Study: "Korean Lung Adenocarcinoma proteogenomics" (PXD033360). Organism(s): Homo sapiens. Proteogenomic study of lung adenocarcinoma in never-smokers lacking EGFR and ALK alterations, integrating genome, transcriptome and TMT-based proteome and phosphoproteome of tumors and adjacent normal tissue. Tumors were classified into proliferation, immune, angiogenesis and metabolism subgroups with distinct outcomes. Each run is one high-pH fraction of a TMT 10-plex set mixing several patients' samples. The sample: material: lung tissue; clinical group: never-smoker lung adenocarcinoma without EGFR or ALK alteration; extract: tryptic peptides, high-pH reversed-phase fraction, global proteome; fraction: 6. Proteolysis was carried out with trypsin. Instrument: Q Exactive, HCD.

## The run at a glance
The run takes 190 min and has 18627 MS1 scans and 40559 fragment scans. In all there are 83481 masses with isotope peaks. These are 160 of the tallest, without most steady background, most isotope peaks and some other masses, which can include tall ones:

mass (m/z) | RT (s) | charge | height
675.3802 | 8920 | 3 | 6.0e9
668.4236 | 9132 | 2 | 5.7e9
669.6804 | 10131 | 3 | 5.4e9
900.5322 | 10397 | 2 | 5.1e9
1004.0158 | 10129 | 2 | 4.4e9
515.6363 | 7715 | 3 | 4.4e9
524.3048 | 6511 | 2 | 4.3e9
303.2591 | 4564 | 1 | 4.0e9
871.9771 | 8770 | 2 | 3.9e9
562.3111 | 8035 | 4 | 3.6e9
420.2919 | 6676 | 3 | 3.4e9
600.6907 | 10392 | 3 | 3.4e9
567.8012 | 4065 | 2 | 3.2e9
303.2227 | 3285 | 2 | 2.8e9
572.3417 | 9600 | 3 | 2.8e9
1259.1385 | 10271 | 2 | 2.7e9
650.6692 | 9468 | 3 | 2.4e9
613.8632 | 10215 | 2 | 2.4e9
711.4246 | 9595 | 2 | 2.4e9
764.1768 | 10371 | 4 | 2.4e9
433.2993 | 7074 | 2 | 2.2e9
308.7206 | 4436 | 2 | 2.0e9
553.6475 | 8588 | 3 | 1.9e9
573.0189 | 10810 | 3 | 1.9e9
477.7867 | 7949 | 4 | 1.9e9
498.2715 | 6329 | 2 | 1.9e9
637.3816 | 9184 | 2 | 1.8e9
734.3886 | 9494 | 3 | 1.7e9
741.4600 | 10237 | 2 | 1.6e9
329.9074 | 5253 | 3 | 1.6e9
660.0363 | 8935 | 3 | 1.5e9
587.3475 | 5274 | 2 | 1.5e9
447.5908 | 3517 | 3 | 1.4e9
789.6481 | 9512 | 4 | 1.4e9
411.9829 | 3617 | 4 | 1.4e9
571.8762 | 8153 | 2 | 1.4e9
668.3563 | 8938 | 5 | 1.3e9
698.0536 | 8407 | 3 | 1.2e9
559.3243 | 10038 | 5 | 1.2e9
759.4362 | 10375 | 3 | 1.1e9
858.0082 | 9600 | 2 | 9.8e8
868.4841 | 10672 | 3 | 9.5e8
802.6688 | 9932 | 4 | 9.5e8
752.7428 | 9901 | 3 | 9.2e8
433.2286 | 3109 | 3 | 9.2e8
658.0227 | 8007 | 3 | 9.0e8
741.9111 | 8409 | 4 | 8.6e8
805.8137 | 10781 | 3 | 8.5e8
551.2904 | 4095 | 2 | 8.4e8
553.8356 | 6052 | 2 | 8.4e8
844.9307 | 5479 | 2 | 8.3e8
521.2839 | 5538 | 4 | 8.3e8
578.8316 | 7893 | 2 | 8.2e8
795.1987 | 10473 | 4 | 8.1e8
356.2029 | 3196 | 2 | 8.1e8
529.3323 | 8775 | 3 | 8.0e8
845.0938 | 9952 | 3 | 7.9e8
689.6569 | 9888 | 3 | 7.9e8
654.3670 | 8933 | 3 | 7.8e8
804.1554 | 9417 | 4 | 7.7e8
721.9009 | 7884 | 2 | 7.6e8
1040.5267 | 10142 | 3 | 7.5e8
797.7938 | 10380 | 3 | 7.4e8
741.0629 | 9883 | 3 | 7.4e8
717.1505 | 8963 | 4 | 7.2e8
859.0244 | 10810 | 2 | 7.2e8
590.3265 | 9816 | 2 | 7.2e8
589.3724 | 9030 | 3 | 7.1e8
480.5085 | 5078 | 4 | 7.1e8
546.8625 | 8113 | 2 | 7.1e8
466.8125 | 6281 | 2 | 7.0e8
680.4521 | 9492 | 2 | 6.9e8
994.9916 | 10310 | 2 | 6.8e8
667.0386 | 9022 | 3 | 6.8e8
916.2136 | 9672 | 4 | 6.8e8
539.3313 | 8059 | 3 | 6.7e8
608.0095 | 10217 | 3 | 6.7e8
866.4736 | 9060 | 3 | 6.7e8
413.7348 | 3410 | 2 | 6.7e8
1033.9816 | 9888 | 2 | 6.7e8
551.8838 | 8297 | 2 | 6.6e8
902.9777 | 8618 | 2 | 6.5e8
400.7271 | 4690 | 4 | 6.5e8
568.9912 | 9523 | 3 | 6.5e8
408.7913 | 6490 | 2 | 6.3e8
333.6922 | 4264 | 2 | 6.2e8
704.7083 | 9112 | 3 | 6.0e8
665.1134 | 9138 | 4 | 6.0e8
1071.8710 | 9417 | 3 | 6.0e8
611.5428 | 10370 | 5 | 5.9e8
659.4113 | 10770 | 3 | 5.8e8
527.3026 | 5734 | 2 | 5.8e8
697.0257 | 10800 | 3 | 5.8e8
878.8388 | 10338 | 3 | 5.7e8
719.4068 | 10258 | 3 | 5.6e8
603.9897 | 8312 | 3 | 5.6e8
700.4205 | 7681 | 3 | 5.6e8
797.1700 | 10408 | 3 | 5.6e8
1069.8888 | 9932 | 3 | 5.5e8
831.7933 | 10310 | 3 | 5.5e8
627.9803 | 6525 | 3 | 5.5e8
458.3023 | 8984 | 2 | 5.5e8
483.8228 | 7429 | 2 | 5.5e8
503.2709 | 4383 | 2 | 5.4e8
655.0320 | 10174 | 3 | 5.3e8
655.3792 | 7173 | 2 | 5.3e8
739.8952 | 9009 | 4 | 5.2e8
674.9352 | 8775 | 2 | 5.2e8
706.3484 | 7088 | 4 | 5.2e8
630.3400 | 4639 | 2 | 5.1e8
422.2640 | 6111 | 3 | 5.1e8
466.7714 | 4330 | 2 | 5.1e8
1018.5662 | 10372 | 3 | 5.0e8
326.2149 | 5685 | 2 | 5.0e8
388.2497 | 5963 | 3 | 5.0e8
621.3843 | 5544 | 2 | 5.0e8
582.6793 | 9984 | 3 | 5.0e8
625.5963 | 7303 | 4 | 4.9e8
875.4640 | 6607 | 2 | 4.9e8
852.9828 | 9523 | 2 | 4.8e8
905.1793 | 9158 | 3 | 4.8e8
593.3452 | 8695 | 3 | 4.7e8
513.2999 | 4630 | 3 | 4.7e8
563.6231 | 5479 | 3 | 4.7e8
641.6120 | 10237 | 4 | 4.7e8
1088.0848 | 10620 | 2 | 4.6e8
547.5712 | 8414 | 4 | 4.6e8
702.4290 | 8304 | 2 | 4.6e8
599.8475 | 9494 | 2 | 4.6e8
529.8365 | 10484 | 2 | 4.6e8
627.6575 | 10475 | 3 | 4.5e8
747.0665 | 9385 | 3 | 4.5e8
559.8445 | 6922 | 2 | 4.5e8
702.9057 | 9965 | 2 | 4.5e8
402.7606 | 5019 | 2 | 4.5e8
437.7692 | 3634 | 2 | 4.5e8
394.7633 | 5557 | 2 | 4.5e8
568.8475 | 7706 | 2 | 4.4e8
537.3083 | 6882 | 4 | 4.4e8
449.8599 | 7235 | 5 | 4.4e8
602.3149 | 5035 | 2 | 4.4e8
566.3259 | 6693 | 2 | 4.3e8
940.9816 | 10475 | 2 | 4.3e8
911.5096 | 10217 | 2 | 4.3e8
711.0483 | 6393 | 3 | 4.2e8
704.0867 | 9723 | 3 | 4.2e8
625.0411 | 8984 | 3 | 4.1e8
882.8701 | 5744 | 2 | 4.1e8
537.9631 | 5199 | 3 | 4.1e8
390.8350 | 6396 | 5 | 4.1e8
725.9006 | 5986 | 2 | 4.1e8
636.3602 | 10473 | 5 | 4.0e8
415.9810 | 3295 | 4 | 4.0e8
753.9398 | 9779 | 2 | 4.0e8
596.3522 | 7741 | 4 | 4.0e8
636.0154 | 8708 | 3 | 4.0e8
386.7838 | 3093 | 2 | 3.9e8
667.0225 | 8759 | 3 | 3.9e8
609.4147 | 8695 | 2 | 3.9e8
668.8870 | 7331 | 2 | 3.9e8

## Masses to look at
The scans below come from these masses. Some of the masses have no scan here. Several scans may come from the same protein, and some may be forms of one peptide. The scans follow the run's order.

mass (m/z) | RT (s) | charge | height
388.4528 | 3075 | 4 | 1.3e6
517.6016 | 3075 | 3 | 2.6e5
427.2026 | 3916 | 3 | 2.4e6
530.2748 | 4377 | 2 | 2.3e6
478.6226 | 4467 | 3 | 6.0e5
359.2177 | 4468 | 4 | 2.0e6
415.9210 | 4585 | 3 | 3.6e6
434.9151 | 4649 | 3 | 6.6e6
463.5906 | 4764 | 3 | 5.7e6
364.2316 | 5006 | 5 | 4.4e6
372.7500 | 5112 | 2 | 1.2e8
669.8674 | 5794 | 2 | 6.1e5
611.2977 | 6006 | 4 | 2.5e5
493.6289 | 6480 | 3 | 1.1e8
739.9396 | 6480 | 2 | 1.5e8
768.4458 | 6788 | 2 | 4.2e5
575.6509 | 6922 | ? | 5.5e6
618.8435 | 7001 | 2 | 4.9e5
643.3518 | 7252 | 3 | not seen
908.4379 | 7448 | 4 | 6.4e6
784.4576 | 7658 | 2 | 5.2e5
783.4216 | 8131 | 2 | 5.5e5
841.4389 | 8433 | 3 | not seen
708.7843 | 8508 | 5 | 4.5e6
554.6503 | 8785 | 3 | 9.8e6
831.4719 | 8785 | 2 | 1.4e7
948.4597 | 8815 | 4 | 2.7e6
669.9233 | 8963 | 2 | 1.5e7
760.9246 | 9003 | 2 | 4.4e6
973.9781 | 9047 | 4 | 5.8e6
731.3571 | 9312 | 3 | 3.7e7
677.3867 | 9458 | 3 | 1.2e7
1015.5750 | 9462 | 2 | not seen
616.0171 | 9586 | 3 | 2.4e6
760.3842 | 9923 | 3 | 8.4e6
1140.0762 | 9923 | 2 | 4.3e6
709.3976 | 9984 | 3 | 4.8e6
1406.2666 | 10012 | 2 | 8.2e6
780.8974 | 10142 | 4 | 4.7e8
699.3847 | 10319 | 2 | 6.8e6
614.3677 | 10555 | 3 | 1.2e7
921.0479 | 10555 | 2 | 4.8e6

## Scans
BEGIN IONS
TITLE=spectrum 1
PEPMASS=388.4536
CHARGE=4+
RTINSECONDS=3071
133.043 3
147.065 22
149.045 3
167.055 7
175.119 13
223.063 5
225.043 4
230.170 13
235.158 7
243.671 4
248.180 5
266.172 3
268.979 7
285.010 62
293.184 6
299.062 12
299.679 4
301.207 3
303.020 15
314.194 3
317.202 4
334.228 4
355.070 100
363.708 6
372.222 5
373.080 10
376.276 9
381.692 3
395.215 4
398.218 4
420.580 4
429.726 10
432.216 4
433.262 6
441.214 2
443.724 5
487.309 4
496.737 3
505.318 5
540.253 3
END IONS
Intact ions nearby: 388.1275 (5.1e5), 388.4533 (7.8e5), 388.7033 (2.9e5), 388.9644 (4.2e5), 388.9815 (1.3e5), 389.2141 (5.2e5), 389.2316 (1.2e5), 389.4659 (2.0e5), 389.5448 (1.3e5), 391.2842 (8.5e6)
Potential peptides: {"[TMT6plex]-SC[Carbamidomethyl]EREESLRR": "good, 90%"}
Protein: Uncharacterized protein MISP3 (MISP3, Q96FF7)
Peaks accounted for: 175.119 (y_1), 266.172 (y_4 2+), 395.215 (y_6 2+), 317.202 (b_1), 381.692 (b_4 2+), 314.194 (y_2-NH3), 133.043 (immonium C(cam)), 230.170 (cleaved tag)

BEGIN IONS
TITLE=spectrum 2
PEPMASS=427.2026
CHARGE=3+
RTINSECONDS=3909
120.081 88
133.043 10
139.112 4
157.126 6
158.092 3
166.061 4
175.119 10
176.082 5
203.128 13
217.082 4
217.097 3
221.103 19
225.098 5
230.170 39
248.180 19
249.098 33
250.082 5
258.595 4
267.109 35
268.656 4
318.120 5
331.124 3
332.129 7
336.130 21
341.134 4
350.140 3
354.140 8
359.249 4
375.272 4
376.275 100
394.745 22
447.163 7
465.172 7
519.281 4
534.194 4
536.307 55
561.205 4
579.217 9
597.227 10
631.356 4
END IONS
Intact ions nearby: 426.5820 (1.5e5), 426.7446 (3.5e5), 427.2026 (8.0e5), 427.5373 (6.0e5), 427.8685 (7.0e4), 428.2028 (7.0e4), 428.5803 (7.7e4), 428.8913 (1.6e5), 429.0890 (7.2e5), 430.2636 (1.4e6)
Potential peptides: {"EHSENFC[Carbamidomethyl]K[TMT6plex]": "firm, 99%"}
Protein: Serine/threonine-protein kinase MRCK beta (CDC42BPB, Q9Y5S2)
Peaks accounted for: 376.275 (y_1), 536.307 (y_2), 268.656 (y_2 2+), 267.109 (b_2), 354.140 (b_3), 597.227 (b_5), 359.249 (y_1-NH3), 519.281 (y_2-NH3), 249.098 (b_2-H2O), 336.130 (b_3-H2O), 465.172 (b_4-H2O), 579.217 (b_5-H2O), 217.082 (SE internal), 225.098 (HS internal), 331.124 (SEN internal), 120.081 (immonium F), 133.043 (immonium C(cam)), 230.170 (cleaved tag)

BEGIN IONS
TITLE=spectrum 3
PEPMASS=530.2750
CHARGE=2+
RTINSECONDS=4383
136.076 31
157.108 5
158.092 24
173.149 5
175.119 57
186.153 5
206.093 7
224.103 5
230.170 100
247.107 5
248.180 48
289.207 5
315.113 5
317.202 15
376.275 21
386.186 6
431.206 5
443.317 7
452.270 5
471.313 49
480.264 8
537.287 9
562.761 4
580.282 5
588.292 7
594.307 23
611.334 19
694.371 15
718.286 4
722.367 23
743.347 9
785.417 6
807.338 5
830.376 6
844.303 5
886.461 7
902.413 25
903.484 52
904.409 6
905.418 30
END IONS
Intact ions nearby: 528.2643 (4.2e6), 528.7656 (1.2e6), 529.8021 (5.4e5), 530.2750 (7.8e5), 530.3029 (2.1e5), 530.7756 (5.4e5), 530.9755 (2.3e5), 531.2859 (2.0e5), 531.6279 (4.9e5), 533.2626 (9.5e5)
Potential peptides: {"[TMT6plex]-SYGGQYR": "firm, 99%"}
Protein: Leukocyte immunoglobulin-like receptor subfamily A member 1 (LILRA1, O75019) (or a close relative)
Peaks accounted for: 175.119 (y_1), 580.282 (y_5), 743.347 (y_6), 317.202 (b_1), 480.264 (b_2), 537.287 (b_3), 594.307 (b_4), 722.367 (b_5), 157.108 (y_1-H2O), 158.092 (y_1-NH3), 289.207 (a_1), 452.270 (a_2), 694.371 (a_5), 136.076 (immonium Y), 230.170 (cleaved tag)

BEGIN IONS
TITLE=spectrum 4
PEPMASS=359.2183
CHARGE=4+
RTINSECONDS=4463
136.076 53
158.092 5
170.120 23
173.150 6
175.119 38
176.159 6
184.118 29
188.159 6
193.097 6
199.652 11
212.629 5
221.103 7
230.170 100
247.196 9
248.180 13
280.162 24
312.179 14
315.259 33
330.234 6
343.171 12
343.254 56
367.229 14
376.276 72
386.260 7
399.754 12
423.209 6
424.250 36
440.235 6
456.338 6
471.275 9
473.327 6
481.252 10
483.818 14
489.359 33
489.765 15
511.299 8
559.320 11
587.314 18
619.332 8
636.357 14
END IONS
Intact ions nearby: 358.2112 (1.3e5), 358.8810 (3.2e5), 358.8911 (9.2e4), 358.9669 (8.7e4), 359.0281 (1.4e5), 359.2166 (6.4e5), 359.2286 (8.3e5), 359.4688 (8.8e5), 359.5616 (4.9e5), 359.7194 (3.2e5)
Potential peptides: {"[TMT6plex]-LLGERPVQHR": "firm, 99%"}
Protein: Macrophage-capping protein (CAPG, P40121)
Peaks accounted for: 175.119 (y_1), 312.179 (y_2), 440.235 (y_3), 636.357 (y_5), 489.765 (y_8 2+), 343.254 (b_1), 456.338 (b_2), 399.754 (b_5 2+), 158.092 (y_1-NH3), 423.209 (y_3-NH3), 619.332 (y_5-NH3), 481.252 (y_8-NH3 2+), 315.259 (a_1), 343.171 (GER internal), 230.170 (cleaved tag)

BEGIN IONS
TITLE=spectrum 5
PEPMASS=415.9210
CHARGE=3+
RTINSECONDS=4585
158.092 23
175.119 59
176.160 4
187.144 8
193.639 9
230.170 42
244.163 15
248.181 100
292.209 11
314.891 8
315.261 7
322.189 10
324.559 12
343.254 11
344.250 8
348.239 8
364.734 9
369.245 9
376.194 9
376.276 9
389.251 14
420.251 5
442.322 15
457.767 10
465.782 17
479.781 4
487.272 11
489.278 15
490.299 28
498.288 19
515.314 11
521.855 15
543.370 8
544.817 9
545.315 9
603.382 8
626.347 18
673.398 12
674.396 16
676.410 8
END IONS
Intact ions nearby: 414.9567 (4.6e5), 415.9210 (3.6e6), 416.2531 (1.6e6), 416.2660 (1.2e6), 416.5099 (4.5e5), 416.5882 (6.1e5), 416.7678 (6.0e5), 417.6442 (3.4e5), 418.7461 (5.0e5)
Potential peptides: {"[TMT6plex]-REQITTLR": "firm, 99%"}
Protein: Protein bicaudal D homolog 2 (BICD2, Q8TD16)
Peaks accounted for: 175.119 (y_1), 389.251 (y_3), 490.299 (y_4), 603.382 (y_5), 193.639 (b_1 2+), 515.314 (b_2), 322.189 (b_3 2+), 479.781 (b_6 2+), 158.092 (y_1-NH3), 498.288 (b_2-NH3), 626.347 (b_3-NH3), 420.251 (b_5-H2O 2+), 230.170 (cleaved tag)

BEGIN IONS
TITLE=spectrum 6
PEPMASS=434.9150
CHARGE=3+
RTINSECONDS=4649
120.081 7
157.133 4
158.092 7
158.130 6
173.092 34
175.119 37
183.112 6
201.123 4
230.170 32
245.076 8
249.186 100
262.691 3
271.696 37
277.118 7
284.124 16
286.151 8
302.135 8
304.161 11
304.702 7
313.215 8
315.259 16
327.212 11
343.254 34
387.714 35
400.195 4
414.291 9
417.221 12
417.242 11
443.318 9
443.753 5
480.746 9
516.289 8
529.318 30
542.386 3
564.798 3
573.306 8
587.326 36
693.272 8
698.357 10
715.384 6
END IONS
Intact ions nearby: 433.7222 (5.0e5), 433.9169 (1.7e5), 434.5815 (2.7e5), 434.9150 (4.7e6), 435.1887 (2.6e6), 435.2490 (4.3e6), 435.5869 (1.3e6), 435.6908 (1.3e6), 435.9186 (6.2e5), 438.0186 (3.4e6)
Potential peptides: {"[TMT6plex]-IADSNRLER": "firm, 99%"}
Protein: Serine/threonine-protein kinase MRCK beta (CDC42BPB, Q9Y5S2)
Peaks accounted for: 175.119 (y_1), 304.161 (y_2), 417.242 (y_3), 387.714 (y_6 2+), 480.746 (y_8 2+), 343.254 (b_1), 414.291 (b_2), 529.318 (b_3), 443.753 (b_6 2+), 158.092 (y_1-NH3), 286.151 (y_2-H2O), 315.259 (a_1), 230.170 (cleaved tag)

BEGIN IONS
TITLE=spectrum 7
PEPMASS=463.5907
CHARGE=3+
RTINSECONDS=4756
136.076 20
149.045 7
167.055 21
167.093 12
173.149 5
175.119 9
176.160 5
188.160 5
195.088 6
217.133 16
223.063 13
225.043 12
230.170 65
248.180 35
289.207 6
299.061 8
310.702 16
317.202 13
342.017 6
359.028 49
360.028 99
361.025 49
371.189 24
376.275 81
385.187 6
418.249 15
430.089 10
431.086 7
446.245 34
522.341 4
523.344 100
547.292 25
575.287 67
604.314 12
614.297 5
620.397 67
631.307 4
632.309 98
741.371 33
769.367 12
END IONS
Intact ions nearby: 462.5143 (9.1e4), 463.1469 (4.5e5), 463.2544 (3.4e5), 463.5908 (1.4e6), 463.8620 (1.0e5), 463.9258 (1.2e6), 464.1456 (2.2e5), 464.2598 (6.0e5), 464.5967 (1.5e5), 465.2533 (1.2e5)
Potential peptides: {"[TMT6plex]-SEEGHPFK[TMT6plex]": "good, 90%"}
Protein: Reticulon-3 (RTN3, O95197)
Peaks accounted for: 376.275 (y_1), 523.344 (y_2), 620.397 (y_3), 310.702 (y_3 2+), 317.202 (b_1), 446.245 (b_2), 575.287 (b_3), 632.309 (b_4), 769.367 (b_5), 385.187 (b_5 2+), 614.297 (b_4-H2O), 289.207 (a_1), 418.249 (a_2), 547.292 (a_3), 604.314 (a_4), 741.371 (a_5), 167.093 (GH-CO internal), 195.088 (GH internal), 230.170 (cleaved tag)

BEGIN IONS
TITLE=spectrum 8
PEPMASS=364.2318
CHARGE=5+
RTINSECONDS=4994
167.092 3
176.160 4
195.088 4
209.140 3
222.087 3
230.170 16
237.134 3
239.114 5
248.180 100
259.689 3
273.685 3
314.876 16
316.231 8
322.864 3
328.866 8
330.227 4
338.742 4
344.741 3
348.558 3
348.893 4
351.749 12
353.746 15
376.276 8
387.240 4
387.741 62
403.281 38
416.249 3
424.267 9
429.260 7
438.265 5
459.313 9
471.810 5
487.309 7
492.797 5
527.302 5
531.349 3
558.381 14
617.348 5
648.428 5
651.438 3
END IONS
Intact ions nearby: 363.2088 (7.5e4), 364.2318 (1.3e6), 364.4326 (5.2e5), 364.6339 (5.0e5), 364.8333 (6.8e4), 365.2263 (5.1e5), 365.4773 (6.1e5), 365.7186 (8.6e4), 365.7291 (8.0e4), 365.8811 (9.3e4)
Potential peptides: not identified

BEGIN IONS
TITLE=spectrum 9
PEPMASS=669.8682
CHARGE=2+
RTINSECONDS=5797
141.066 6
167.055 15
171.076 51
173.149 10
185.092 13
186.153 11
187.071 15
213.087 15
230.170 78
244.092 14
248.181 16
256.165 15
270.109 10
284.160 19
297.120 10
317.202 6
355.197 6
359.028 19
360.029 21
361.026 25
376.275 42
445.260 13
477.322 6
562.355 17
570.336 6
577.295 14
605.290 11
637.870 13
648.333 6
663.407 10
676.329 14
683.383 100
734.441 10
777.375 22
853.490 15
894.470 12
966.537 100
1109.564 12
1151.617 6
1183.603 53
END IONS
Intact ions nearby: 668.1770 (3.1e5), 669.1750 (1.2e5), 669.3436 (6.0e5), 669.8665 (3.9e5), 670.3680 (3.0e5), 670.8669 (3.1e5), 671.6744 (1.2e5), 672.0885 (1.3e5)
Potential peptides: {"[TMT6plex]-SQC[Carbamidomethyl]ATWK[TMT6plex]": "firm, 99%"}
Protein: X antigen family member 1 (XAGE1A, Q9HD64)
Peaks accounted for: 376.275 (y_1), 562.355 (y_2), 663.407 (y_3), 734.441 (y_4), 894.470 (y_5), 317.202 (b_1), 445.260 (b_2), 605.290 (b_3), 676.329 (b_4), 777.375 (b_5), 577.295 (a_3), 648.333 (a_4), 230.170 (cleaved tag)

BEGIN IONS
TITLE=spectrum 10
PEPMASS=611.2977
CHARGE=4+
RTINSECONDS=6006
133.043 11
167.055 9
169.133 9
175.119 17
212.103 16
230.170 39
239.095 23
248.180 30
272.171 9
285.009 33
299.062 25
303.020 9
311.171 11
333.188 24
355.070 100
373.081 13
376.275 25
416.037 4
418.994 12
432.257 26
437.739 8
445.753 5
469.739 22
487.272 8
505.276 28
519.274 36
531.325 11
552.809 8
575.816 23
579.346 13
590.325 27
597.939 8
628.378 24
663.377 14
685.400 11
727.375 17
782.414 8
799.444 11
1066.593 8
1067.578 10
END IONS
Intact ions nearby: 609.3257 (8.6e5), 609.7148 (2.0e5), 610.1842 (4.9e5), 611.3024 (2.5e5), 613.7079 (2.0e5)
Potential peptides: {"[TMT6plex]-NM[Oxidation]VHPNVIC[Carbamidomethyl]DGC[Carbamidomethyl]NGPVVGTR isolated at M+1": "firm, 99%"}
Protein: Sequestosome-1 (SQSTM1, Q13501)
Peaks accounted for: 175.119 (y_1), 333.188 (y_3), 432.257 (y_4), 531.325 (y_5), 628.378 (y_6), 685.400 (y_7), 799.444 (y_8), 727.375 (b_4), 469.739 (b_6 2+), 519.274 (b_7 2+), 575.816 (b_8 2+), 782.414 (y_8-NH3), 663.377 (b_4-CH4SO), 311.171 (PNV internal), 133.043 (immonium C(cam)), 230.170 (cleaved tag)

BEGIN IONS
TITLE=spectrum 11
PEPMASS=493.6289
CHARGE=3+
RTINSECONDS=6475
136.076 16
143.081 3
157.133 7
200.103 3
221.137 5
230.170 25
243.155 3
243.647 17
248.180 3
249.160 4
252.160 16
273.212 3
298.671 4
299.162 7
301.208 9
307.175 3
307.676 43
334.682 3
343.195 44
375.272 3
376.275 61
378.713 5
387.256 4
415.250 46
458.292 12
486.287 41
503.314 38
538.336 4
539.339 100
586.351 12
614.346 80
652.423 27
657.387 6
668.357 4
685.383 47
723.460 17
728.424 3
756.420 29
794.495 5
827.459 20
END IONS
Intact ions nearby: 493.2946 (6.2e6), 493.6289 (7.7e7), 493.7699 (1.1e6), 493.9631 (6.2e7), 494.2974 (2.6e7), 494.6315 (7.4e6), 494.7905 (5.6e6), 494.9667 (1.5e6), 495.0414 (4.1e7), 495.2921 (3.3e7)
Potential peptides: {"[TMT6plex]-ANAQAAALYK[TMT6plex]": "firm, 99%"}
Protein: Macrophage-capping protein (CAPG, P40121)
Peaks accounted for: 376.275 (y_1), 539.339 (y_2), 652.423 (y_3), 723.460 (y_4), 794.495 (y_5), 301.208 (b_1), 415.250 (b_2), 486.287 (b_3), 614.346 (b_4), 685.383 (b_5), 756.420 (b_6), 827.459 (b_7), 668.357 (b_5-NH3), 273.212 (a_1), 387.256 (a_2), 458.292 (a_3), 586.351 (a_4), 657.387 (a_5), 728.424 (a_6), 143.081 (AA internal), 200.103 (AQ internal), 136.076 (immonium Y), 230.170 (cleaved tag)

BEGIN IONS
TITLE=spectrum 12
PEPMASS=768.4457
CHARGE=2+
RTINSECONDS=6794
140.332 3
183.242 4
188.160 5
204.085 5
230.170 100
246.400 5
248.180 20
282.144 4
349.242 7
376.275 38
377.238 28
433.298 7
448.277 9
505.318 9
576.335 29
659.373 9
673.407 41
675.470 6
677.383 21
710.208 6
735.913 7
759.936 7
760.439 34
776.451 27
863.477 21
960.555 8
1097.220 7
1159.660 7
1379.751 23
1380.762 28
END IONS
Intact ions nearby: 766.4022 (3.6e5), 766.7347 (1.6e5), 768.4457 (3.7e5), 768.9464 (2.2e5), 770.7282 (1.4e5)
Potential peptides: {"[TMT6plex]-FAQTVSPAEK[TMT6plex]": "firm, 99%"}
Protein: Fascin (FSCN1, Q16658)
Peaks accounted for: 376.275 (y_1), 505.318 (y_2), 673.407 (y_4), 760.439 (y_5), 960.555 (y_7), 1159.660 (y_9), 377.238 (b_1), 448.277 (b_2), 576.335 (b_3), 677.383 (b_4), 776.451 (b_5), 863.477 (b_6), 659.373 (b_4-H2O), 349.242 (a_1), 759.936 (precursor-NH3 2+), 230.170 (cleaved tag)

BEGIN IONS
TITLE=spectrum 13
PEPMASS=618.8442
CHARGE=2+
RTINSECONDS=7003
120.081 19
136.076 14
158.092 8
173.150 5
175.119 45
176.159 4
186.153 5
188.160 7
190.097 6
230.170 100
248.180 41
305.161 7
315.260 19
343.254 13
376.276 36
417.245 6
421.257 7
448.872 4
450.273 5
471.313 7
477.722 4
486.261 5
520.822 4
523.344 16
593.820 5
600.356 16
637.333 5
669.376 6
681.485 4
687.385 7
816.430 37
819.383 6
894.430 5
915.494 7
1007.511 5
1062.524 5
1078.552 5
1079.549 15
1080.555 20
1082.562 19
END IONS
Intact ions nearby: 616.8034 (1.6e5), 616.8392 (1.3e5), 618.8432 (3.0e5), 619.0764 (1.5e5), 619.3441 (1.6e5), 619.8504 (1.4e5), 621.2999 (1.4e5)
Potential peptides: {"[TMT6plex]-IQESEVFR": "firm, 99%"}
Protein: Synaptojanin-1 (SYNJ1, O43426)
Peaks accounted for: 175.119 (y_1), 421.257 (y_3), 637.333 (y_5), 894.430 (y_7), 343.254 (b_1), 471.313 (b_2), 600.356 (b_3), 687.385 (b_4), 816.430 (b_5), 915.494 (b_6), 158.092 (y_1-NH3), 305.161 (y_2-NH3), 669.376 (b_4-H2O), 315.260 (a_1), 120.081 (immonium F), 230.170 (cleaved tag)

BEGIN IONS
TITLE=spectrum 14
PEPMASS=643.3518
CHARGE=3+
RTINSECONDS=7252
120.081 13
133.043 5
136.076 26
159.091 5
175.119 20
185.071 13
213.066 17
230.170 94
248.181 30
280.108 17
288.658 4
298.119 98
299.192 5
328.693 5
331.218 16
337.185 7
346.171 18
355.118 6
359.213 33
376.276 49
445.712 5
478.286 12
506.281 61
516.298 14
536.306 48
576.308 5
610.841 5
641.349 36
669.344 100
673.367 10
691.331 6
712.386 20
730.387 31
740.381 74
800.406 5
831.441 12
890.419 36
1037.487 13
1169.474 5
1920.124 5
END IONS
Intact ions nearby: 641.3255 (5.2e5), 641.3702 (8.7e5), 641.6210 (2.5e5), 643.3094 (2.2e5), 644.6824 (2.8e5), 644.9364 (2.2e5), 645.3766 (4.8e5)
Potential peptides: none found

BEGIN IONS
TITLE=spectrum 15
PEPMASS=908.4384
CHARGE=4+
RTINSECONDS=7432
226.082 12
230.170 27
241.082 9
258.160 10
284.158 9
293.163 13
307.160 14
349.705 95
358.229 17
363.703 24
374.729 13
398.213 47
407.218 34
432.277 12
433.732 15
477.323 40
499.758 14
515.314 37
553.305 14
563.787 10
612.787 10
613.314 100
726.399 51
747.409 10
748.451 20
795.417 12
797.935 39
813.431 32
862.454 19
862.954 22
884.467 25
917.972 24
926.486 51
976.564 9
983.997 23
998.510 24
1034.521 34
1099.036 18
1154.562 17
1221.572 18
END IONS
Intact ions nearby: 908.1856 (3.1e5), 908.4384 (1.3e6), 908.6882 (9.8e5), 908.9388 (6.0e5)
Potential peptides: {"[TMT6plex]-QGM[Oxidation]DLSANQDEETDQETFQLEIDRDTK[TMT6plex]": "good, 90%"}
Protein: Fascin (FSCN1, Q16658)
Peaks accounted for: 477.323 (y_2), 748.451 (y_4), 374.729 (y_4 2+), 976.564 (y_6), 553.305 (y_7 2+), 747.409 (y_10 2+), 797.935 (y_11 2+), 862.454 (y_12 2+), 926.486 (y_13 2+), 983.997 (y_14 2+), 1034.521 (y_15 2+), 1099.036 (y_16 2+), 358.229 (b_1), 917.972 (y_13-NH3 2+), 1154.562 (y_17-H2O 2+), 613.314 (b_4-CH4SO), 726.399 (b_5-CH4SO), 813.431 (b_6-CH4SO), 884.467 (b_7-CH4SO), 998.510 (b_8-CH4SO), 230.170 (cleaved tag), 862.954 (y_12 2+ 13C)

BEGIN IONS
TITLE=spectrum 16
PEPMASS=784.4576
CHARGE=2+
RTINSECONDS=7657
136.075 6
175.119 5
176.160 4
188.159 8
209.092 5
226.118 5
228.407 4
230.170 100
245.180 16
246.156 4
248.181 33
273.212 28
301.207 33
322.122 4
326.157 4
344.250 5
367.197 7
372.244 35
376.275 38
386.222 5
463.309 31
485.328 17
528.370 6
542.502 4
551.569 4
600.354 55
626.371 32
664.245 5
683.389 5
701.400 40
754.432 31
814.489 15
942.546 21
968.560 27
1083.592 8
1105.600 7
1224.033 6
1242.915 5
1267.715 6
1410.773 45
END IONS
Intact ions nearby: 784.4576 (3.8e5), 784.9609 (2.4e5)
Potential peptides: {"[TMT6plex]-AALDTIQYSK[TMT6plex]": "firm, 99%"}
Protein: Sequestosome-1 (SQSTM1, Q13501)
Peaks accounted for: 376.275 (y_1), 463.309 (y_2), 626.371 (y_3), 754.432 (y_4), 968.560 (y_6), 1083.592 (y_7), 1267.715 (y_9), 301.207 (b_1), 372.244 (b_2), 485.328 (b_3), 600.354 (b_4), 701.400 (b_5), 814.489 (b_6), 942.546 (b_7), 1105.600 (b_8), 683.389 (b_5-H2O), 273.212 (a_1), 344.250 (a_2), 136.075 (immonium Y), 230.170 (cleaved tag)

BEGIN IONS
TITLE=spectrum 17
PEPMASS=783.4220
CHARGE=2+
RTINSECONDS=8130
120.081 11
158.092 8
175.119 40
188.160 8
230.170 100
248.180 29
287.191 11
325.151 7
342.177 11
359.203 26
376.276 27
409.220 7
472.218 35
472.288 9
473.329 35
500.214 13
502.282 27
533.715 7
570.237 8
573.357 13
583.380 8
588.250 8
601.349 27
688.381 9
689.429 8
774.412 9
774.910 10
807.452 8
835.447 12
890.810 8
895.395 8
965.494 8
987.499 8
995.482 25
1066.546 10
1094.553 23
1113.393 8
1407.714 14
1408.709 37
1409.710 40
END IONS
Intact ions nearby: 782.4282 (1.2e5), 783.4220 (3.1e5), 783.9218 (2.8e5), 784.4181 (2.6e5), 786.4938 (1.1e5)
Potential peptides: {"[TMT6plex]-GTNVSFC[Carbamidomethyl]VLPSR": "firm, 99%"}
Protein: Synaptojanin-1 (SYNJ1, O43426)
Peaks accounted for: 175.119 (y_1), 359.203 (y_3), 472.288 (y_4), 965.494 (y_8), 287.191 (b_1), 502.282 (b_3), 601.349 (b_4), 688.381 (b_5), 835.447 (b_6), 995.482 (b_7), 1094.553 (b_8), 158.092 (y_1-NH3), 342.177 (y_3-NH3), 573.357 (a_4), 807.452 (a_6), 774.412 (precursor-H2O 2+), 774.910 (precursor-NH3 2+), 120.081 (immonium F), 230.170 (cleaved tag)

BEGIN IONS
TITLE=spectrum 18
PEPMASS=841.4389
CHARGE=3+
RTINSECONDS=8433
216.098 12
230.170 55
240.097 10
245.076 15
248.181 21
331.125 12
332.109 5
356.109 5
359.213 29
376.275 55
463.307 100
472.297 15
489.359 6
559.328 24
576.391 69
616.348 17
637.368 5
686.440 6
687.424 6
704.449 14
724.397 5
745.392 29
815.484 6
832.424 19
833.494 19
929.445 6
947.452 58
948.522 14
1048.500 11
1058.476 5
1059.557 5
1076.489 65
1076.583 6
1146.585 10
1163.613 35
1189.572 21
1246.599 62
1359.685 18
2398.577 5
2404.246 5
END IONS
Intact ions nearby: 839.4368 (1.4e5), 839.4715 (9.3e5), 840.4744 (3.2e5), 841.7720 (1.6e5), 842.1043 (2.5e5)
Potential peptides: {"[TMT6plex]-ELSGESDELGISQDEQLSK[TMT6plex]": "good, 90%"}
Protein: SH3 domain-containing kinase-binding protein 1 (SH3KBP1, Q96B97)
Peaks accounted for: 376.275 (y_1), 463.307 (y_2), 576.391 (y_3), 704.449 (y_4), 833.494 (y_5), 948.522 (y_6), 1076.583 (y_7), 1163.613 (y_8), 359.213 (b_1), 472.297 (b_2), 559.328 (b_3), 616.348 (b_4), 745.392 (b_5), 832.424 (b_6), 947.452 (b_7), 1076.489 (b_8), 1189.572 (b_9), 1246.599 (b_10), 1359.685 (b_11), 686.440 (y_4-H2O), 687.424 (y_4-NH3), 815.484 (y_5-H2O), 1059.557 (y_7-NH3), 1146.585 (y_8-NH3), 929.445 (b_7-H2O), 1058.476 (b_8-H2O), 1048.500 (a_8), 216.098 (SQ internal), 245.076 (DE internal), 331.125 (SQD internal), 332.109 (ESD internal), 230.170 (cleaved tag)

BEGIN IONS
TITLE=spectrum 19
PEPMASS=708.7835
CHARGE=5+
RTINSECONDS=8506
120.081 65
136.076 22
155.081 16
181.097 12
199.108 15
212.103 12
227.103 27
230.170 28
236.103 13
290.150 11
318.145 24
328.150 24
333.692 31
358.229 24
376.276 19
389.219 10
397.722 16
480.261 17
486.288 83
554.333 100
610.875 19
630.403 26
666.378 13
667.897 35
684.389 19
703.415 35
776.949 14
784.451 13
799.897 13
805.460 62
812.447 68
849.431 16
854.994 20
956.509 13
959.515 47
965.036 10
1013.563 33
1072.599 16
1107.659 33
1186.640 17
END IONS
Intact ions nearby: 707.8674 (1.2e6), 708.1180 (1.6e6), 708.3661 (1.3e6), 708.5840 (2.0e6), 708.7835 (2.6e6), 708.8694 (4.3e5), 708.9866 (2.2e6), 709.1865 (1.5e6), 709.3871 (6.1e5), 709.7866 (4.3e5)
Potential peptides: {"[TMT6plex]-QQPTQFINPETPGYVGFANLPNQVHRK[TMT6plex] isolated at M+1": "firm, 98%"}
Protein: Septin-2 (SEPTIN2, Q15019)
Peaks accounted for: 376.276 (y_1), 1107.659 (y_7), 554.333 (y_7 2+), 610.875 (y_8 2+), 667.897 (y_9 2+), 703.415 (y_10 2+), 776.949 (y_11 2+), 805.460 (y_12 2+), 854.994 (y_13 2+), 965.036 (y_15 2+), 1013.563 (y_16 2+), 358.229 (b_1), 486.288 (b_2), 684.389 (b_4), 812.447 (b_5), 959.515 (b_6), 1072.599 (b_7), 1186.640 (b_8), 666.378 (b_4-H2O), 784.451 (a_5), 155.081 (PG internal), 181.097 (PT-H2O internal), 199.108 (PT internal), 212.103 (NP internal), 227.103 (PE internal), 318.145 (PGY internal), 328.150 (PET internal), 389.219 (QFI internal), 120.081 (immonium F), 136.076 (immonium Y), 230.170 (cleaved tag)

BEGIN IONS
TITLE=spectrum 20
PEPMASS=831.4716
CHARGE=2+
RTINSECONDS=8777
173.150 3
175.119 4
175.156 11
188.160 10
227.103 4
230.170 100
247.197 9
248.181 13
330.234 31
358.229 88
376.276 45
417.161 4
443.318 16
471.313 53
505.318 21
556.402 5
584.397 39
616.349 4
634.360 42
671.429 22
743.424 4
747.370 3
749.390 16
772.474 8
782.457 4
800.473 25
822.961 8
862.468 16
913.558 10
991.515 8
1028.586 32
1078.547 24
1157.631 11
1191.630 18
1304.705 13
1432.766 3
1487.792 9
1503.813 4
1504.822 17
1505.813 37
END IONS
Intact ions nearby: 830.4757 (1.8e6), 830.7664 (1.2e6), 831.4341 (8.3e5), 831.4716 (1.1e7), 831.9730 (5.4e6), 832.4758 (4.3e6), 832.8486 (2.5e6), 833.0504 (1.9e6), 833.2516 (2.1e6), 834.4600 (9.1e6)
Potential peptides: {"[TMT6plex]-QLLSELDEEK[TMT6plex]": "firm, 99%"}
Protein: SH3 domain-containing kinase-binding protein 1 (SH3KBP1, Q96B97)
Peaks accounted for: 376.276 (y_1), 505.318 (y_2), 634.360 (y_3), 749.390 (y_4), 862.468 (y_5), 991.515 (y_6), 1078.547 (y_7), 1191.630 (y_8), 1304.705 (y_9), 358.229 (b_1), 471.313 (b_2), 584.397 (b_3), 671.429 (b_4), 800.473 (b_5), 913.558 (b_6), 1028.586 (b_7), 1157.631 (b_8), 616.349 (y_3-H2O), 782.457 (b_5-H2O), 330.234 (a_1), 443.318 (a_2), 556.402 (a_3), 772.474 (a_5), 822.961 (precursor-NH3 2+), 230.170 (cleaved tag)

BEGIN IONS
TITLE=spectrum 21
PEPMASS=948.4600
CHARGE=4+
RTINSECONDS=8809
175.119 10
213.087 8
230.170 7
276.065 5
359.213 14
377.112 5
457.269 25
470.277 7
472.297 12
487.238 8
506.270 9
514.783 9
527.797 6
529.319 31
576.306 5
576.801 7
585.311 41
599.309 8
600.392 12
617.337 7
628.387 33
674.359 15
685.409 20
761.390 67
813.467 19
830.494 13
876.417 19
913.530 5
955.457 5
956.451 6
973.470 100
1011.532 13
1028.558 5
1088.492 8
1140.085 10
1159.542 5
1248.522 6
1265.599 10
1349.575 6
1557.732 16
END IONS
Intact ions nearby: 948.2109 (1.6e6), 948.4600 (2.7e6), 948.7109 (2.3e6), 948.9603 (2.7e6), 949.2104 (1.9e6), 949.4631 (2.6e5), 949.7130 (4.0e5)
Potential peptides: {"[TMT6plex]-ELGVGQM[Oxidation]DWGNNLGLRDLEVTC[Carbamidomethyl]DPDSGGSQGLR": "good, 90%"}
Protein: 182 kDa tankyrase-1-binding protein (TNKS1BP1, Q9C0C2)
Peaks accounted for: 175.119 (y_1), 617.337 (y_6), 674.359 (y_7), 761.390 (y_8), 876.417 (y_9), 973.470 (y_10), 487.238 (y_10 2+), 1088.492 (y_11), 1248.522 (y_12), 1349.575 (y_13), 1265.599 (y_24 2+), 359.213 (b_1), 472.297 (b_2), 529.319 (b_3), 628.387 (b_4), 685.409 (b_5), 813.467 (b_6), 955.457 (y_10-H2O), 956.451 (y_10-NH3), 1011.532 (b_8-CH4SO), 600.392 (a_4), 213.087 (DP internal), 276.065 (C[Carbamidomethyl]D internal), 377.112 (TC[Carbamidomethyl]D internal), 230.170 (cleaved tag)

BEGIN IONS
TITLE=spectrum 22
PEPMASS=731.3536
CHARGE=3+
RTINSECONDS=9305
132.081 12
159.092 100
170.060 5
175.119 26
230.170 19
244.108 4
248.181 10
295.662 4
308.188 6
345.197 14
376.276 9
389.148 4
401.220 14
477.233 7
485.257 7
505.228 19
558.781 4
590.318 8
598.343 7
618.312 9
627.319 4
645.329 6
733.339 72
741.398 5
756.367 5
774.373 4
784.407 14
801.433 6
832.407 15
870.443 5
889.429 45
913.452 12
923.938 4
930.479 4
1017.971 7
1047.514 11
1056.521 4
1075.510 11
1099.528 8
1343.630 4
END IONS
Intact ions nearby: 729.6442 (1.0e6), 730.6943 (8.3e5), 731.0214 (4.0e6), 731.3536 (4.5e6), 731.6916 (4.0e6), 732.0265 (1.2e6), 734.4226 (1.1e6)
Potential peptides: {"[TMT6plex]-DC[Carbamidomethyl]IDVGWWEGELNGRR isolated at M+1": "good, 90%"}
Protein: SH3 domain-containing kinase-binding protein 1 (SH3KBP1, Q96B97)
Peaks accounted for: 175.119 (y_1), 308.188 (y_5 2+), 801.433 (y_7), 401.220 (y_7 2+), 930.479 (y_8), 558.781 (y_9 2+), 923.938 (y_15 2+), 345.197 (b_1), 505.228 (b_2), 618.312 (b_3), 733.339 (b_4), 832.407 (b_5), 889.429 (b_6), 1075.510 (b_7), 485.257 (y_4-NH3), 598.343 (y_5-NH3), 784.407 (y_7-NH3), 913.452 (y_8-NH3), 1099.528 (y_9-NH3), 477.233 (a_2), 590.318 (a_3), 1047.514 (a_7), 244.108 (GW internal), 389.148 (C[Carbamidomethyl]ID internal), 159.092 (immonium W), 230.170 (cleaved tag)

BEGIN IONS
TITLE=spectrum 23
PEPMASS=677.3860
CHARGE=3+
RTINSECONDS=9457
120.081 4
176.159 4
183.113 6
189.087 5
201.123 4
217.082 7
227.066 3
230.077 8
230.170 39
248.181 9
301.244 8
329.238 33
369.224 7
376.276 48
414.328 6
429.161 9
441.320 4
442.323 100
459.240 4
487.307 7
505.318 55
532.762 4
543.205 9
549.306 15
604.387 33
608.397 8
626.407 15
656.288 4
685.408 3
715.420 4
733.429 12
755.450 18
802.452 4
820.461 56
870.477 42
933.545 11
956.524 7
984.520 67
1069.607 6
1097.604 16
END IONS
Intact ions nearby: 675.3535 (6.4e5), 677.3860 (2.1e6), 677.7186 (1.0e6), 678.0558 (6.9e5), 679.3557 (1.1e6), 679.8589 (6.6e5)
Potential peptides: {"[TMT6plex]-VIPSEDNLISEVEK[TMT6plex]": "firm, 99%"}
Protein: Phosphatidate phosphatase LPIN2 (LPIN2, Q92539)
Peaks accounted for: 376.276 (y_1), 505.318 (y_2), 604.387 (y_3), 733.429 (y_4), 820.461 (y_5), 933.545 (y_6), 329.238 (b_1), 442.323 (b_2), 626.407 (b_4), 755.450 (b_5), 870.477 (b_6), 984.520 (b_7), 1097.604 (b_8), 487.307 (y_2-H2O), 715.420 (y_4-H2O), 802.452 (y_5-H2O), 608.397 (b_4-H2O), 301.244 (a_1), 414.328 (a_2), 956.524 (a_7), 1069.607 (a_8), 183.113 (IS-H2O internal), 189.087 (SE-CO internal), 201.123 (IS internal), 217.082 (SE internal), 230.077 (DN internal), 429.161 (PSED internal), 543.205 (PSEDN internal), 656.288 (PSEDNL internal), 230.170 (cleaved tag)

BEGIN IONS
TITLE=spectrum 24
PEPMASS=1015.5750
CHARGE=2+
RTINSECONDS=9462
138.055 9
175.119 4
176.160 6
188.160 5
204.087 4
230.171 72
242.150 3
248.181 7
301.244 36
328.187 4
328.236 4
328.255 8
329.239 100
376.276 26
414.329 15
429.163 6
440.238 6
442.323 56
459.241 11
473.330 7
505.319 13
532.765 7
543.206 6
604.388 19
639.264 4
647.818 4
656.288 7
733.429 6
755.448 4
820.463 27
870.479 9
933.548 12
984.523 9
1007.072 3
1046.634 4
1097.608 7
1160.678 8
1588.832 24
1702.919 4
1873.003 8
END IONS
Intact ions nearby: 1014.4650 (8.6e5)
The same neutral mass as scan 23, at another charge and at about the same time. Shared peaks include that scan's b_7, b_8, y_1, y_2, y_3, y_4, y_5 and y_6.
Potential peptides: {"[TMT6plex]-VIPSEDNLISEVEK[TMT6plex]": "firm, 99%"}
Protein: Phosphatidate phosphatase LPIN2 (LPIN2, Q92539)
Peaks accounted for: 376.276 (y_1), 505.319 (y_2), 604.388 (y_3), 733.429 (y_4), 820.463 (y_5), 933.548 (y_6), 1046.634 (y_7), 1160.678 (y_8), 1588.832 (y_12), 329.239 (b_1), 442.323 (b_2), 755.448 (b_5), 870.479 (b_6), 984.523 (b_7), 1097.608 (b_8), 301.244 (a_1), 414.329 (a_2), 1007.072 (precursor-NH3 2+), 429.163 (PSED internal), 543.206 (PSEDN internal), 656.288 (PSEDNL internal), 230.171 (cleaved tag)

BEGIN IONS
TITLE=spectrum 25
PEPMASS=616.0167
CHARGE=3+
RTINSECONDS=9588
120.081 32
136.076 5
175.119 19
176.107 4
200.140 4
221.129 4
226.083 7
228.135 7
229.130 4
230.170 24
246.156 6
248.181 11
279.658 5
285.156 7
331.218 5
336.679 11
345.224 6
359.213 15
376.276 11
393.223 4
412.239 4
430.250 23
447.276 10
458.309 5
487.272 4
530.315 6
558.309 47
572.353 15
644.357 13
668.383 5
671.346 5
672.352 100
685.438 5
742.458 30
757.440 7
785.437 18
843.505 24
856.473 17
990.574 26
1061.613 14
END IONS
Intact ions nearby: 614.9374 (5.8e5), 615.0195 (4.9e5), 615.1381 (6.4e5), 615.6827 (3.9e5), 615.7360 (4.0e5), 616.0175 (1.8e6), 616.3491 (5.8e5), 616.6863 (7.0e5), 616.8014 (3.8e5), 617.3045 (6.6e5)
Potential peptides: {"[TMT6plex]-EAQNLAFTGLNLVAR": "firm, 99%"}
Protein: ATR-interacting protein (ATRIP, Q8WXE1)
Peaks accounted for: 175.119 (y_1), 246.156 (y_2), 345.224 (y_3), 458.309 (y_4), 572.353 (y_5), 685.438 (y_6), 742.458 (y_7), 843.505 (y_8), 990.574 (y_9), 1061.613 (y_10), 359.213 (b_1), 430.250 (b_2), 558.309 (b_3), 672.352 (b_4), 785.437 (b_5), 856.473 (b_6), 229.130 (y_2-NH3), 412.239 (b_2-H2O), 331.218 (a_1), 530.315 (a_3), 644.357 (a_4), 757.440 (a_5), 200.140 (NL-CO internal), 228.135 (NL internal), 285.156 (GLN internal), 120.081 (immonium F), 230.170 (cleaved tag)

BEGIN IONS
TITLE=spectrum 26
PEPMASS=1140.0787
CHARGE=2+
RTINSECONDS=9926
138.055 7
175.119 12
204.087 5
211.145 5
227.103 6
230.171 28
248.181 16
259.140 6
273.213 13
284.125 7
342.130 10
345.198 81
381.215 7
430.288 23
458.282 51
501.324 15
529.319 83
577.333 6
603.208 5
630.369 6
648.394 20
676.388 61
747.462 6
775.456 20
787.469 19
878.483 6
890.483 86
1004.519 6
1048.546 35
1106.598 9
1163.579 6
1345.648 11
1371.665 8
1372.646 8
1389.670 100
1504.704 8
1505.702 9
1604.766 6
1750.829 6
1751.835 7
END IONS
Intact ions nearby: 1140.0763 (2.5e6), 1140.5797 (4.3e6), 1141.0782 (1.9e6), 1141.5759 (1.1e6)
Potential peptides: {"[TMT6plex]-DLAFVDPEDC[Carbamidomethyl]TPLSTITR": "firm, 99%"}
Protein: Metal transporter CNNM3 (CNNM3, Q8NE01)
Peaks accounted for: 175.119 (y_1), 577.333 (y_5), 787.469 (y_7), 1048.546 (y_9), 1163.579 (y_10), 1389.670 (y_12), 1504.704 (y_13), 1750.829 (y_15), 345.198 (b_1), 458.282 (b_2), 529.319 (b_3), 676.388 (b_4), 775.456 (b_5), 890.483 (b_6), 259.140 (y_2-NH3), 1371.665 (y_12-H2O), 1372.646 (y_12-NH3), 430.288 (a_2), 501.324 (a_3), 648.394 (a_4), 747.462 (a_5), 211.145 (PL internal), 227.103 (PE internal), 342.130 (DPE internal), 603.208 (PEDC[Carbamidomethyl]T internal), 230.171 (cleaved tag), 1505.702 (y_13 13C), 1751.835 (y_15 13C)

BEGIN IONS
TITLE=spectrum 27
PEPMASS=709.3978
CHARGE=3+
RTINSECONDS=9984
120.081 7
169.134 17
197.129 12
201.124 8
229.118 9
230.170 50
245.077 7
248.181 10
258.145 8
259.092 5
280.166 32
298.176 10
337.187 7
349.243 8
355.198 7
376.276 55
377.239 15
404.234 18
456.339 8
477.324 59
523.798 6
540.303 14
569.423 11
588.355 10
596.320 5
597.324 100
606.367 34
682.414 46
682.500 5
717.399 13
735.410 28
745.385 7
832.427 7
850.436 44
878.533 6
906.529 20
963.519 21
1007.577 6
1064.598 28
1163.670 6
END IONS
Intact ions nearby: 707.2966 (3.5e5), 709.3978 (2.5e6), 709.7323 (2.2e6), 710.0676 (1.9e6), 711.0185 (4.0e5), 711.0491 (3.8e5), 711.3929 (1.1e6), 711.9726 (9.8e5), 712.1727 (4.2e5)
Potential peptides: {"[TMT6plex]-FYGIPVTGVLDEETK[TMT6plex]": "firm, 99%"}
Protein: Matrix metalloproteinase-15 (MMP15, P51511)
Peaks accounted for: 376.276 (y_1), 477.324 (y_2), 606.367 (y_3), 735.410 (y_4), 850.436 (y_5), 963.519 (y_6), 377.239 (b_1), 540.303 (b_2), 597.324 (b_3), 906.529 (b_6), 1007.577 (b_7), 1064.598 (b_8), 1163.670 (b_9), 588.355 (y_3-H2O), 717.399 (y_4-H2O), 832.427 (y_5-H2O), 349.243 (a_1), 878.533 (a_6), 169.134 (PV-CO internal), 197.129 (PV internal), 201.124 (VT internal), 229.118 (LD internal), 245.077 (DE internal), 258.145 (VTG internal), 259.092 (EE internal), 280.166 (PVT-H2O internal), 298.176 (PVT internal), 355.198 (PVTG internal), 120.081 (immonium F), 230.170 (cleaved tag)

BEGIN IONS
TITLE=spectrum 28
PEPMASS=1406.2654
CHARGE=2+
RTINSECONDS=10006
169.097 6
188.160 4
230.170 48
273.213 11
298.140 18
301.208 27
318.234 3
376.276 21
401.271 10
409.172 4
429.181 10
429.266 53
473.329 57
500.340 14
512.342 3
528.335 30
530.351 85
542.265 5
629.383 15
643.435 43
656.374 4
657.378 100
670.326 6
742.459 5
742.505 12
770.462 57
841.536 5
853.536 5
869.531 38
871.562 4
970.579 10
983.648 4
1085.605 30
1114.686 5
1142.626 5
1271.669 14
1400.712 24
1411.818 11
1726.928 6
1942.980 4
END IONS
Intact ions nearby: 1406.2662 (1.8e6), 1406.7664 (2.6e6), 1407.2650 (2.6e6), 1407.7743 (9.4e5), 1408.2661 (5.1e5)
Potential peptides: {"[TMT6plex]-AQVEIVTDGEEPAEMIQVLGPK[TMT6plex]": "firm, 99%"}
Protein: Macrophage-capping protein (CAPG, P40121)
Peaks accounted for: 376.276 (y_1), 473.329 (y_2), 530.351 (y_3), 643.435 (y_4), 742.505 (y_5), 983.648 (y_7), 1114.686 (y_8), 1411.818 (y_11), 1726.928 (y_14), 301.208 (b_1), 429.266 (b_2), 528.335 (b_3), 657.378 (b_4), 770.462 (b_5), 869.531 (b_6), 970.579 (b_7), 1085.605 (b_8), 1142.626 (b_9), 1271.669 (b_10), 1400.712 (b_11), 512.342 (y_3-H2O), 853.536 (y_6-NH3), 273.213 (a_1), 401.271 (a_2), 500.340 (a_3), 629.383 (a_4), 841.536 (a_6), 169.097 (PA internal), 298.140 (EPA internal), 429.181 (PAEM internal), 542.265 (PAEMI internal), 670.326 (PAEMIQ internal), 230.170 (cleaved tag)

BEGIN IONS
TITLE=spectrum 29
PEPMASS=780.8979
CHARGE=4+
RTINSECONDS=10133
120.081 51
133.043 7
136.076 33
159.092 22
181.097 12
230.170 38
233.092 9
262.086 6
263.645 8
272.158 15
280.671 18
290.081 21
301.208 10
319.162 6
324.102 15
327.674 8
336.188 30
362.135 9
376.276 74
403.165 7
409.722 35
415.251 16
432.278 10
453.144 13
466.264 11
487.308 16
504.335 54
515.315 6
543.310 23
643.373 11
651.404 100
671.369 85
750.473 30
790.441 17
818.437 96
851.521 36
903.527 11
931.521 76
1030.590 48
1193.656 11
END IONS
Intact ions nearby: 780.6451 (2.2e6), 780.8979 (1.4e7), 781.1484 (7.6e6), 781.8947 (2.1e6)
Potential peptides: no reliable match

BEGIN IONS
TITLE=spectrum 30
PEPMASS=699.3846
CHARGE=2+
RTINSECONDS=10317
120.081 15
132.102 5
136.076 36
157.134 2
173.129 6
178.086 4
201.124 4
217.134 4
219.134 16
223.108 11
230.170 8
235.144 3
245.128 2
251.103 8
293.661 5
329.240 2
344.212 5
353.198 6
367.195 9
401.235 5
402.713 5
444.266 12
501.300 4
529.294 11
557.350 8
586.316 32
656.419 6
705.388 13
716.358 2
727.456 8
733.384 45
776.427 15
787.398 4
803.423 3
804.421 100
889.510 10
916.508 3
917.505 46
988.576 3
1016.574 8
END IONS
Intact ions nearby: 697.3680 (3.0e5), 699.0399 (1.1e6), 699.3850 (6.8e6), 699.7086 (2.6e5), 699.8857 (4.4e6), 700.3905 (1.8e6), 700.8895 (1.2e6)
Potential peptides: {"[TMT6plex]-NGQGFALVYSI": "firm, 99%"}
Protein: Ras-related protein Rap-1b (RAP1B, P61224) (or a close relative)
Peaks accounted for: 132.102 (y_1), 219.134 (y_2), 344.212 (b_1), 401.235 (b_2), 529.294 (b_3), 586.316 (b_4), 733.384 (b_5), 804.421 (b_6), 917.505 (b_7), 1016.574 (b_8), 201.124 (y_2-H2O), 716.358 (b_5-NH3), 787.398 (b_6-NH3), 501.300 (a_3), 705.388 (a_5), 776.427 (a_6), 889.510 (a_7), 988.576 (a_8), 223.108 (YS-CO internal), 251.103 (YS internal), 120.081 (immonium F), 136.076 (immonium Y), 230.170 (cleaved tag)

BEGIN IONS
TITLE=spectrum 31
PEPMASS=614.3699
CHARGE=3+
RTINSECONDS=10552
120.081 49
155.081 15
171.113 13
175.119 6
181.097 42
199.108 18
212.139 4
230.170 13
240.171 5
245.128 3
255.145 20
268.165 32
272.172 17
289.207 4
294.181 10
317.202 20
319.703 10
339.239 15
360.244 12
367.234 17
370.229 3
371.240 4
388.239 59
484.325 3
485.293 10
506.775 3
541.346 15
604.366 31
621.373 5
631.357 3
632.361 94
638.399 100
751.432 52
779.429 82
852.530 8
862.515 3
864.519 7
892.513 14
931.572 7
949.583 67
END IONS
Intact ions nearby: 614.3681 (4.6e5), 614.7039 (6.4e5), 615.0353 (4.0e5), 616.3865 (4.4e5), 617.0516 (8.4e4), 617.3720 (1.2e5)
Potential peptides: {"[TMT6plex]-SAPFFIPTIPGLVPR": "firm, 99%"}
Protein: WD repeat-containing protein 36 (WDR36, Q8NI36)
Peaks accounted for: 175.119 (y_1), 272.172 (y_2), 371.240 (y_3), 484.325 (y_4), 541.346 (y_5), 638.399 (y_6), 319.703 (y_6 2+), 852.530 (y_8), 949.583 (y_9), 317.202 (b_1), 388.239 (b_2), 485.293 (b_3), 632.361 (b_4), 779.429 (b_5), 892.513 (b_6), 255.145 (y_2-NH3), 621.373 (y_6-NH3), 931.572 (y_9-H2O), 370.229 (b_2-H2O), 289.207 (a_1), 360.244 (a_2), 604.366 (a_4), 751.432 (a_5), 864.519 (a_6), 155.081 (PG internal), 171.113 (GL internal), 181.097 (PT-H2O internal), 199.108 (PT internal), 245.128 (PF internal), 268.165 (IPG internal), 367.234 (PGLV internal), 120.081 (immonium F), 230.170 (cleaved tag)

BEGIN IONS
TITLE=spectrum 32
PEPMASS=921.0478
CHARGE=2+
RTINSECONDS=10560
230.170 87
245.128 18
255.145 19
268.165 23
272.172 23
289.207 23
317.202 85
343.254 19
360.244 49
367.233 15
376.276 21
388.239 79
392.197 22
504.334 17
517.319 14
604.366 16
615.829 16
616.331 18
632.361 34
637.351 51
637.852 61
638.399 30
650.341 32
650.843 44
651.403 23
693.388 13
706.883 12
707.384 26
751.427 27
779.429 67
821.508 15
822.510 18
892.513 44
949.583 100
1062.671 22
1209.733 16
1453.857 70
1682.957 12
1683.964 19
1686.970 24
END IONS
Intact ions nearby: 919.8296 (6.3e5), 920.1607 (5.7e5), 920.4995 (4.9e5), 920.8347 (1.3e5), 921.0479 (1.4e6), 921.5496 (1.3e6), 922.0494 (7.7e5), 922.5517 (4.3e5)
Same neutral mass as scan 31, in a different charge state and at about the same time. Shared peaks include that scan's b_1, b_2, b_4, b_5, b_6, y_2, y_6 and y_9.
Potential peptides: {"[TMT6plex]-SAPFFIPTIPGLVPR": "firm, 99%"}
Protein: WD repeat-containing protein 36 (WDR36, Q8NI36)
Peaks accounted for: 272.172 (y_2), 638.399 (y_6), 949.583 (y_9), 1062.671 (y_10), 1209.733 (y_11), 1453.857 (y_13), 317.202 (b_1), 388.239 (b_2), 632.361 (b_4), 779.429 (b_5), 892.513 (b_6), 255.145 (y_2-NH3), 289.207 (a_1), 360.244 (a_2), 604.366 (a_4), 245.128 (PF internal), 268.165 (IPG internal), 367.233 (PGLV internal), 392.197 (PFF internal), 230.170 (cleaved tag)

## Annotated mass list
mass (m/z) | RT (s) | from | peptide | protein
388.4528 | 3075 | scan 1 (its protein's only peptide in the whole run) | [TMT6plex]-SC[Carbamidomethyl]EREESLRR | MISP3 (rests on one peptide)
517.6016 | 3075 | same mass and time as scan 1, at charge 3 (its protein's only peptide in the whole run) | [TMT6plex]-SC[Carbamidomethyl]EREESLRR | MISP3 (rests on one peptide)
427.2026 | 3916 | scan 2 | EHSENFC[Carbamidomethyl]K[TMT6plex] | CDC42BPB
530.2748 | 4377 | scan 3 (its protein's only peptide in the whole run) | [TMT6plex]-SYGGQYR | LILRA1 (or a close relative) (rests on one peptide)
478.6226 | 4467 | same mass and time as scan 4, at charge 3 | [TMT6plex]-LLGERPVQHR | CAPG
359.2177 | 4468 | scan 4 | [TMT6plex]-LLGERPVQHR | CAPG
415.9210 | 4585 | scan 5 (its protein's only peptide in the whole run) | [TMT6plex]-REQITTLR | BICD2 (rests on one peptide)
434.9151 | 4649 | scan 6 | [TMT6plex]-IADSNRLER | CDC42BPB
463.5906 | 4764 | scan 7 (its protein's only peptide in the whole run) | [TMT6plex]-SEEGHPFK[TMT6plex] | RTN3 (rests on one peptide)
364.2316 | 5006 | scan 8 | not assigned | -
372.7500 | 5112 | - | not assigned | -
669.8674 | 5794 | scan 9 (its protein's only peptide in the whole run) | [TMT6plex]-SQC[Carbamidomethyl]ATWK[TMT6plex] | XAGE1A (rests on one peptide)
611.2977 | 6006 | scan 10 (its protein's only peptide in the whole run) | [TMT6plex]-NM[Oxidation]VHPNVIC[Carbamidomethyl]DGC[Carbamidomethyl]NGPVVGTR isolated at M+1 | SQSTM1 (rests on one peptide)
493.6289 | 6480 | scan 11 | [TMT6plex]-ANAQAAALYK[TMT6plex] | CAPG
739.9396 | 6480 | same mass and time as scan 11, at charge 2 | [TMT6plex]-ANAQAAALYK[TMT6plex] | CAPG
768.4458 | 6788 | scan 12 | [TMT6plex]-FAQTVSPAEK[TMT6plex] | FSCN1
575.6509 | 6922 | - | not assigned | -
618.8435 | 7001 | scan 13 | [TMT6plex]-IQESEVFR | SYNJ1
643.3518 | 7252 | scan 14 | not assigned | -
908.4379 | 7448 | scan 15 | [TMT6plex]-QGM[Oxidation]DLSANQDEETDQETFQLEIDRDTK[TMT6plex] | FSCN1
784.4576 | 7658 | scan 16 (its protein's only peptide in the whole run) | [TMT6plex]-AALDTIQYSK[TMT6plex] | SQSTM1 (rests on one peptide)
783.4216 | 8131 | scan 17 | [TMT6plex]-GTNVSFC[Carbamidomethyl]VLPSR | SYNJ1
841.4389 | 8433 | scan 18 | [TMT6plex]-ELSGESDELGISQDEQLSK[TMT6plex] | SH3KBP1
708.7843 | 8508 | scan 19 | [TMT6plex]-QQPTQFINPETPGYVGFANLPNQVHRK[TMT6plex] isolated at M+1 | SEPTIN2
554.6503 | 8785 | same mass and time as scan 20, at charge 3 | [TMT6plex]-QLLSELDEEK[TMT6plex] | SH3KBP1
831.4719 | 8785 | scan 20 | [TMT6plex]-QLLSELDEEK[TMT6plex] | SH3KBP1
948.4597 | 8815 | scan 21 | [TMT6plex]-ELGVGQM[Oxidation]DWGNNLGLRDLEVTC[Carbamidomethyl]DPDSGGSQGLR | TNKS1BP1
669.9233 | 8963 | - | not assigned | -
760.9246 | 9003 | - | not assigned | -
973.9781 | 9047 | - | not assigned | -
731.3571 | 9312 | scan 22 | [TMT6plex]-DC[Carbamidomethyl]IDVGWWEGELNGRR isolated at M+1 | SH3KBP1
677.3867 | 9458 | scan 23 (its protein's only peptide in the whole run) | [TMT6plex]-VIPSEDNLISEVEK[TMT6plex] | LPIN2 (rests on one peptide)
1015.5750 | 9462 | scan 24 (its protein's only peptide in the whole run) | [TMT6plex]-VIPSEDNLISEVEK[TMT6plex] | LPIN2 (rests on one peptide)
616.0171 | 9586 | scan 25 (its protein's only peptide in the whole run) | [TMT6plex]-EAQNLAFTGLNLVAR | ATRIP (rests on one peptide)
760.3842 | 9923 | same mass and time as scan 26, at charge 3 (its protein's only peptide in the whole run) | [TMT6plex]-DLAFVDPEDC[Carbamidomethyl]TPLSTITR | CNNM3 (rests on one peptide)
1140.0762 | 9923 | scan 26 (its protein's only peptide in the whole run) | [TMT6plex]-DLAFVDPEDC[Carbamidomethyl]TPLSTITR | CNNM3 (rests on one peptide)
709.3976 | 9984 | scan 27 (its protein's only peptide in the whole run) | [TMT6plex]-FYGIPVTGVLDEETK[TMT6plex] | MMP15 (rests on one peptide)
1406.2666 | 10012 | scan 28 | [TMT6plex]-AQVEIVTDGEEPAEMIQVLGPK[TMT6plex] | CAPG
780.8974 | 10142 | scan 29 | not assigned | -
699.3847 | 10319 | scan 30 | [TMT6plex]-NGQGFALVYSI | RAP1B (or a close relative)
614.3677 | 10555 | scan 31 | [TMT6plex]-SAPFFIPTIPGLVPR | WDR36
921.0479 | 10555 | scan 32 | [TMT6plex]-SAPFFIPTIPGLVPR | WDR36

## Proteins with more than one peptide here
- Scans 2 and 6: 2 peptides of Serine/threonine-protein kinase MRCK beta (CDC42BPB, Q9Y5S2). These scans cover residues 501-509 and 648-655 of its 1711 residues.
- Scans 4, 11 and 28: 3 peptides of Macrophage-capping protein (CAPG, P40121). These scans cover residues 87-96, 206-227 and 244-253 of its 348 residues.
- Scans 10 and 16: 2 peptides of Sequestosome-1 (SQSTM1, Q13501). These scans cover residues 120-139 and 426-435 of its 440 residues.
- Scans 12 and 15: 2 peptides of Fascin (FSCN1, Q16658). These scans cover residues 122-131 and 277-303 of its 493 residues.
- Scans 13 and 17: 2 peptides of Synaptojanin-1 (SYNJ1, O43426). These scans cover residues 90-97 and 1525-1536 of its 1573 residues.
- Scans 18, 20 and 22: 3 peptides of SH3 domain-containing kinase-binding protein 1 (SH3KBP1, Q96B97). These scans cover residues 154-172, 300-315 and 636-645 of its 665 residues.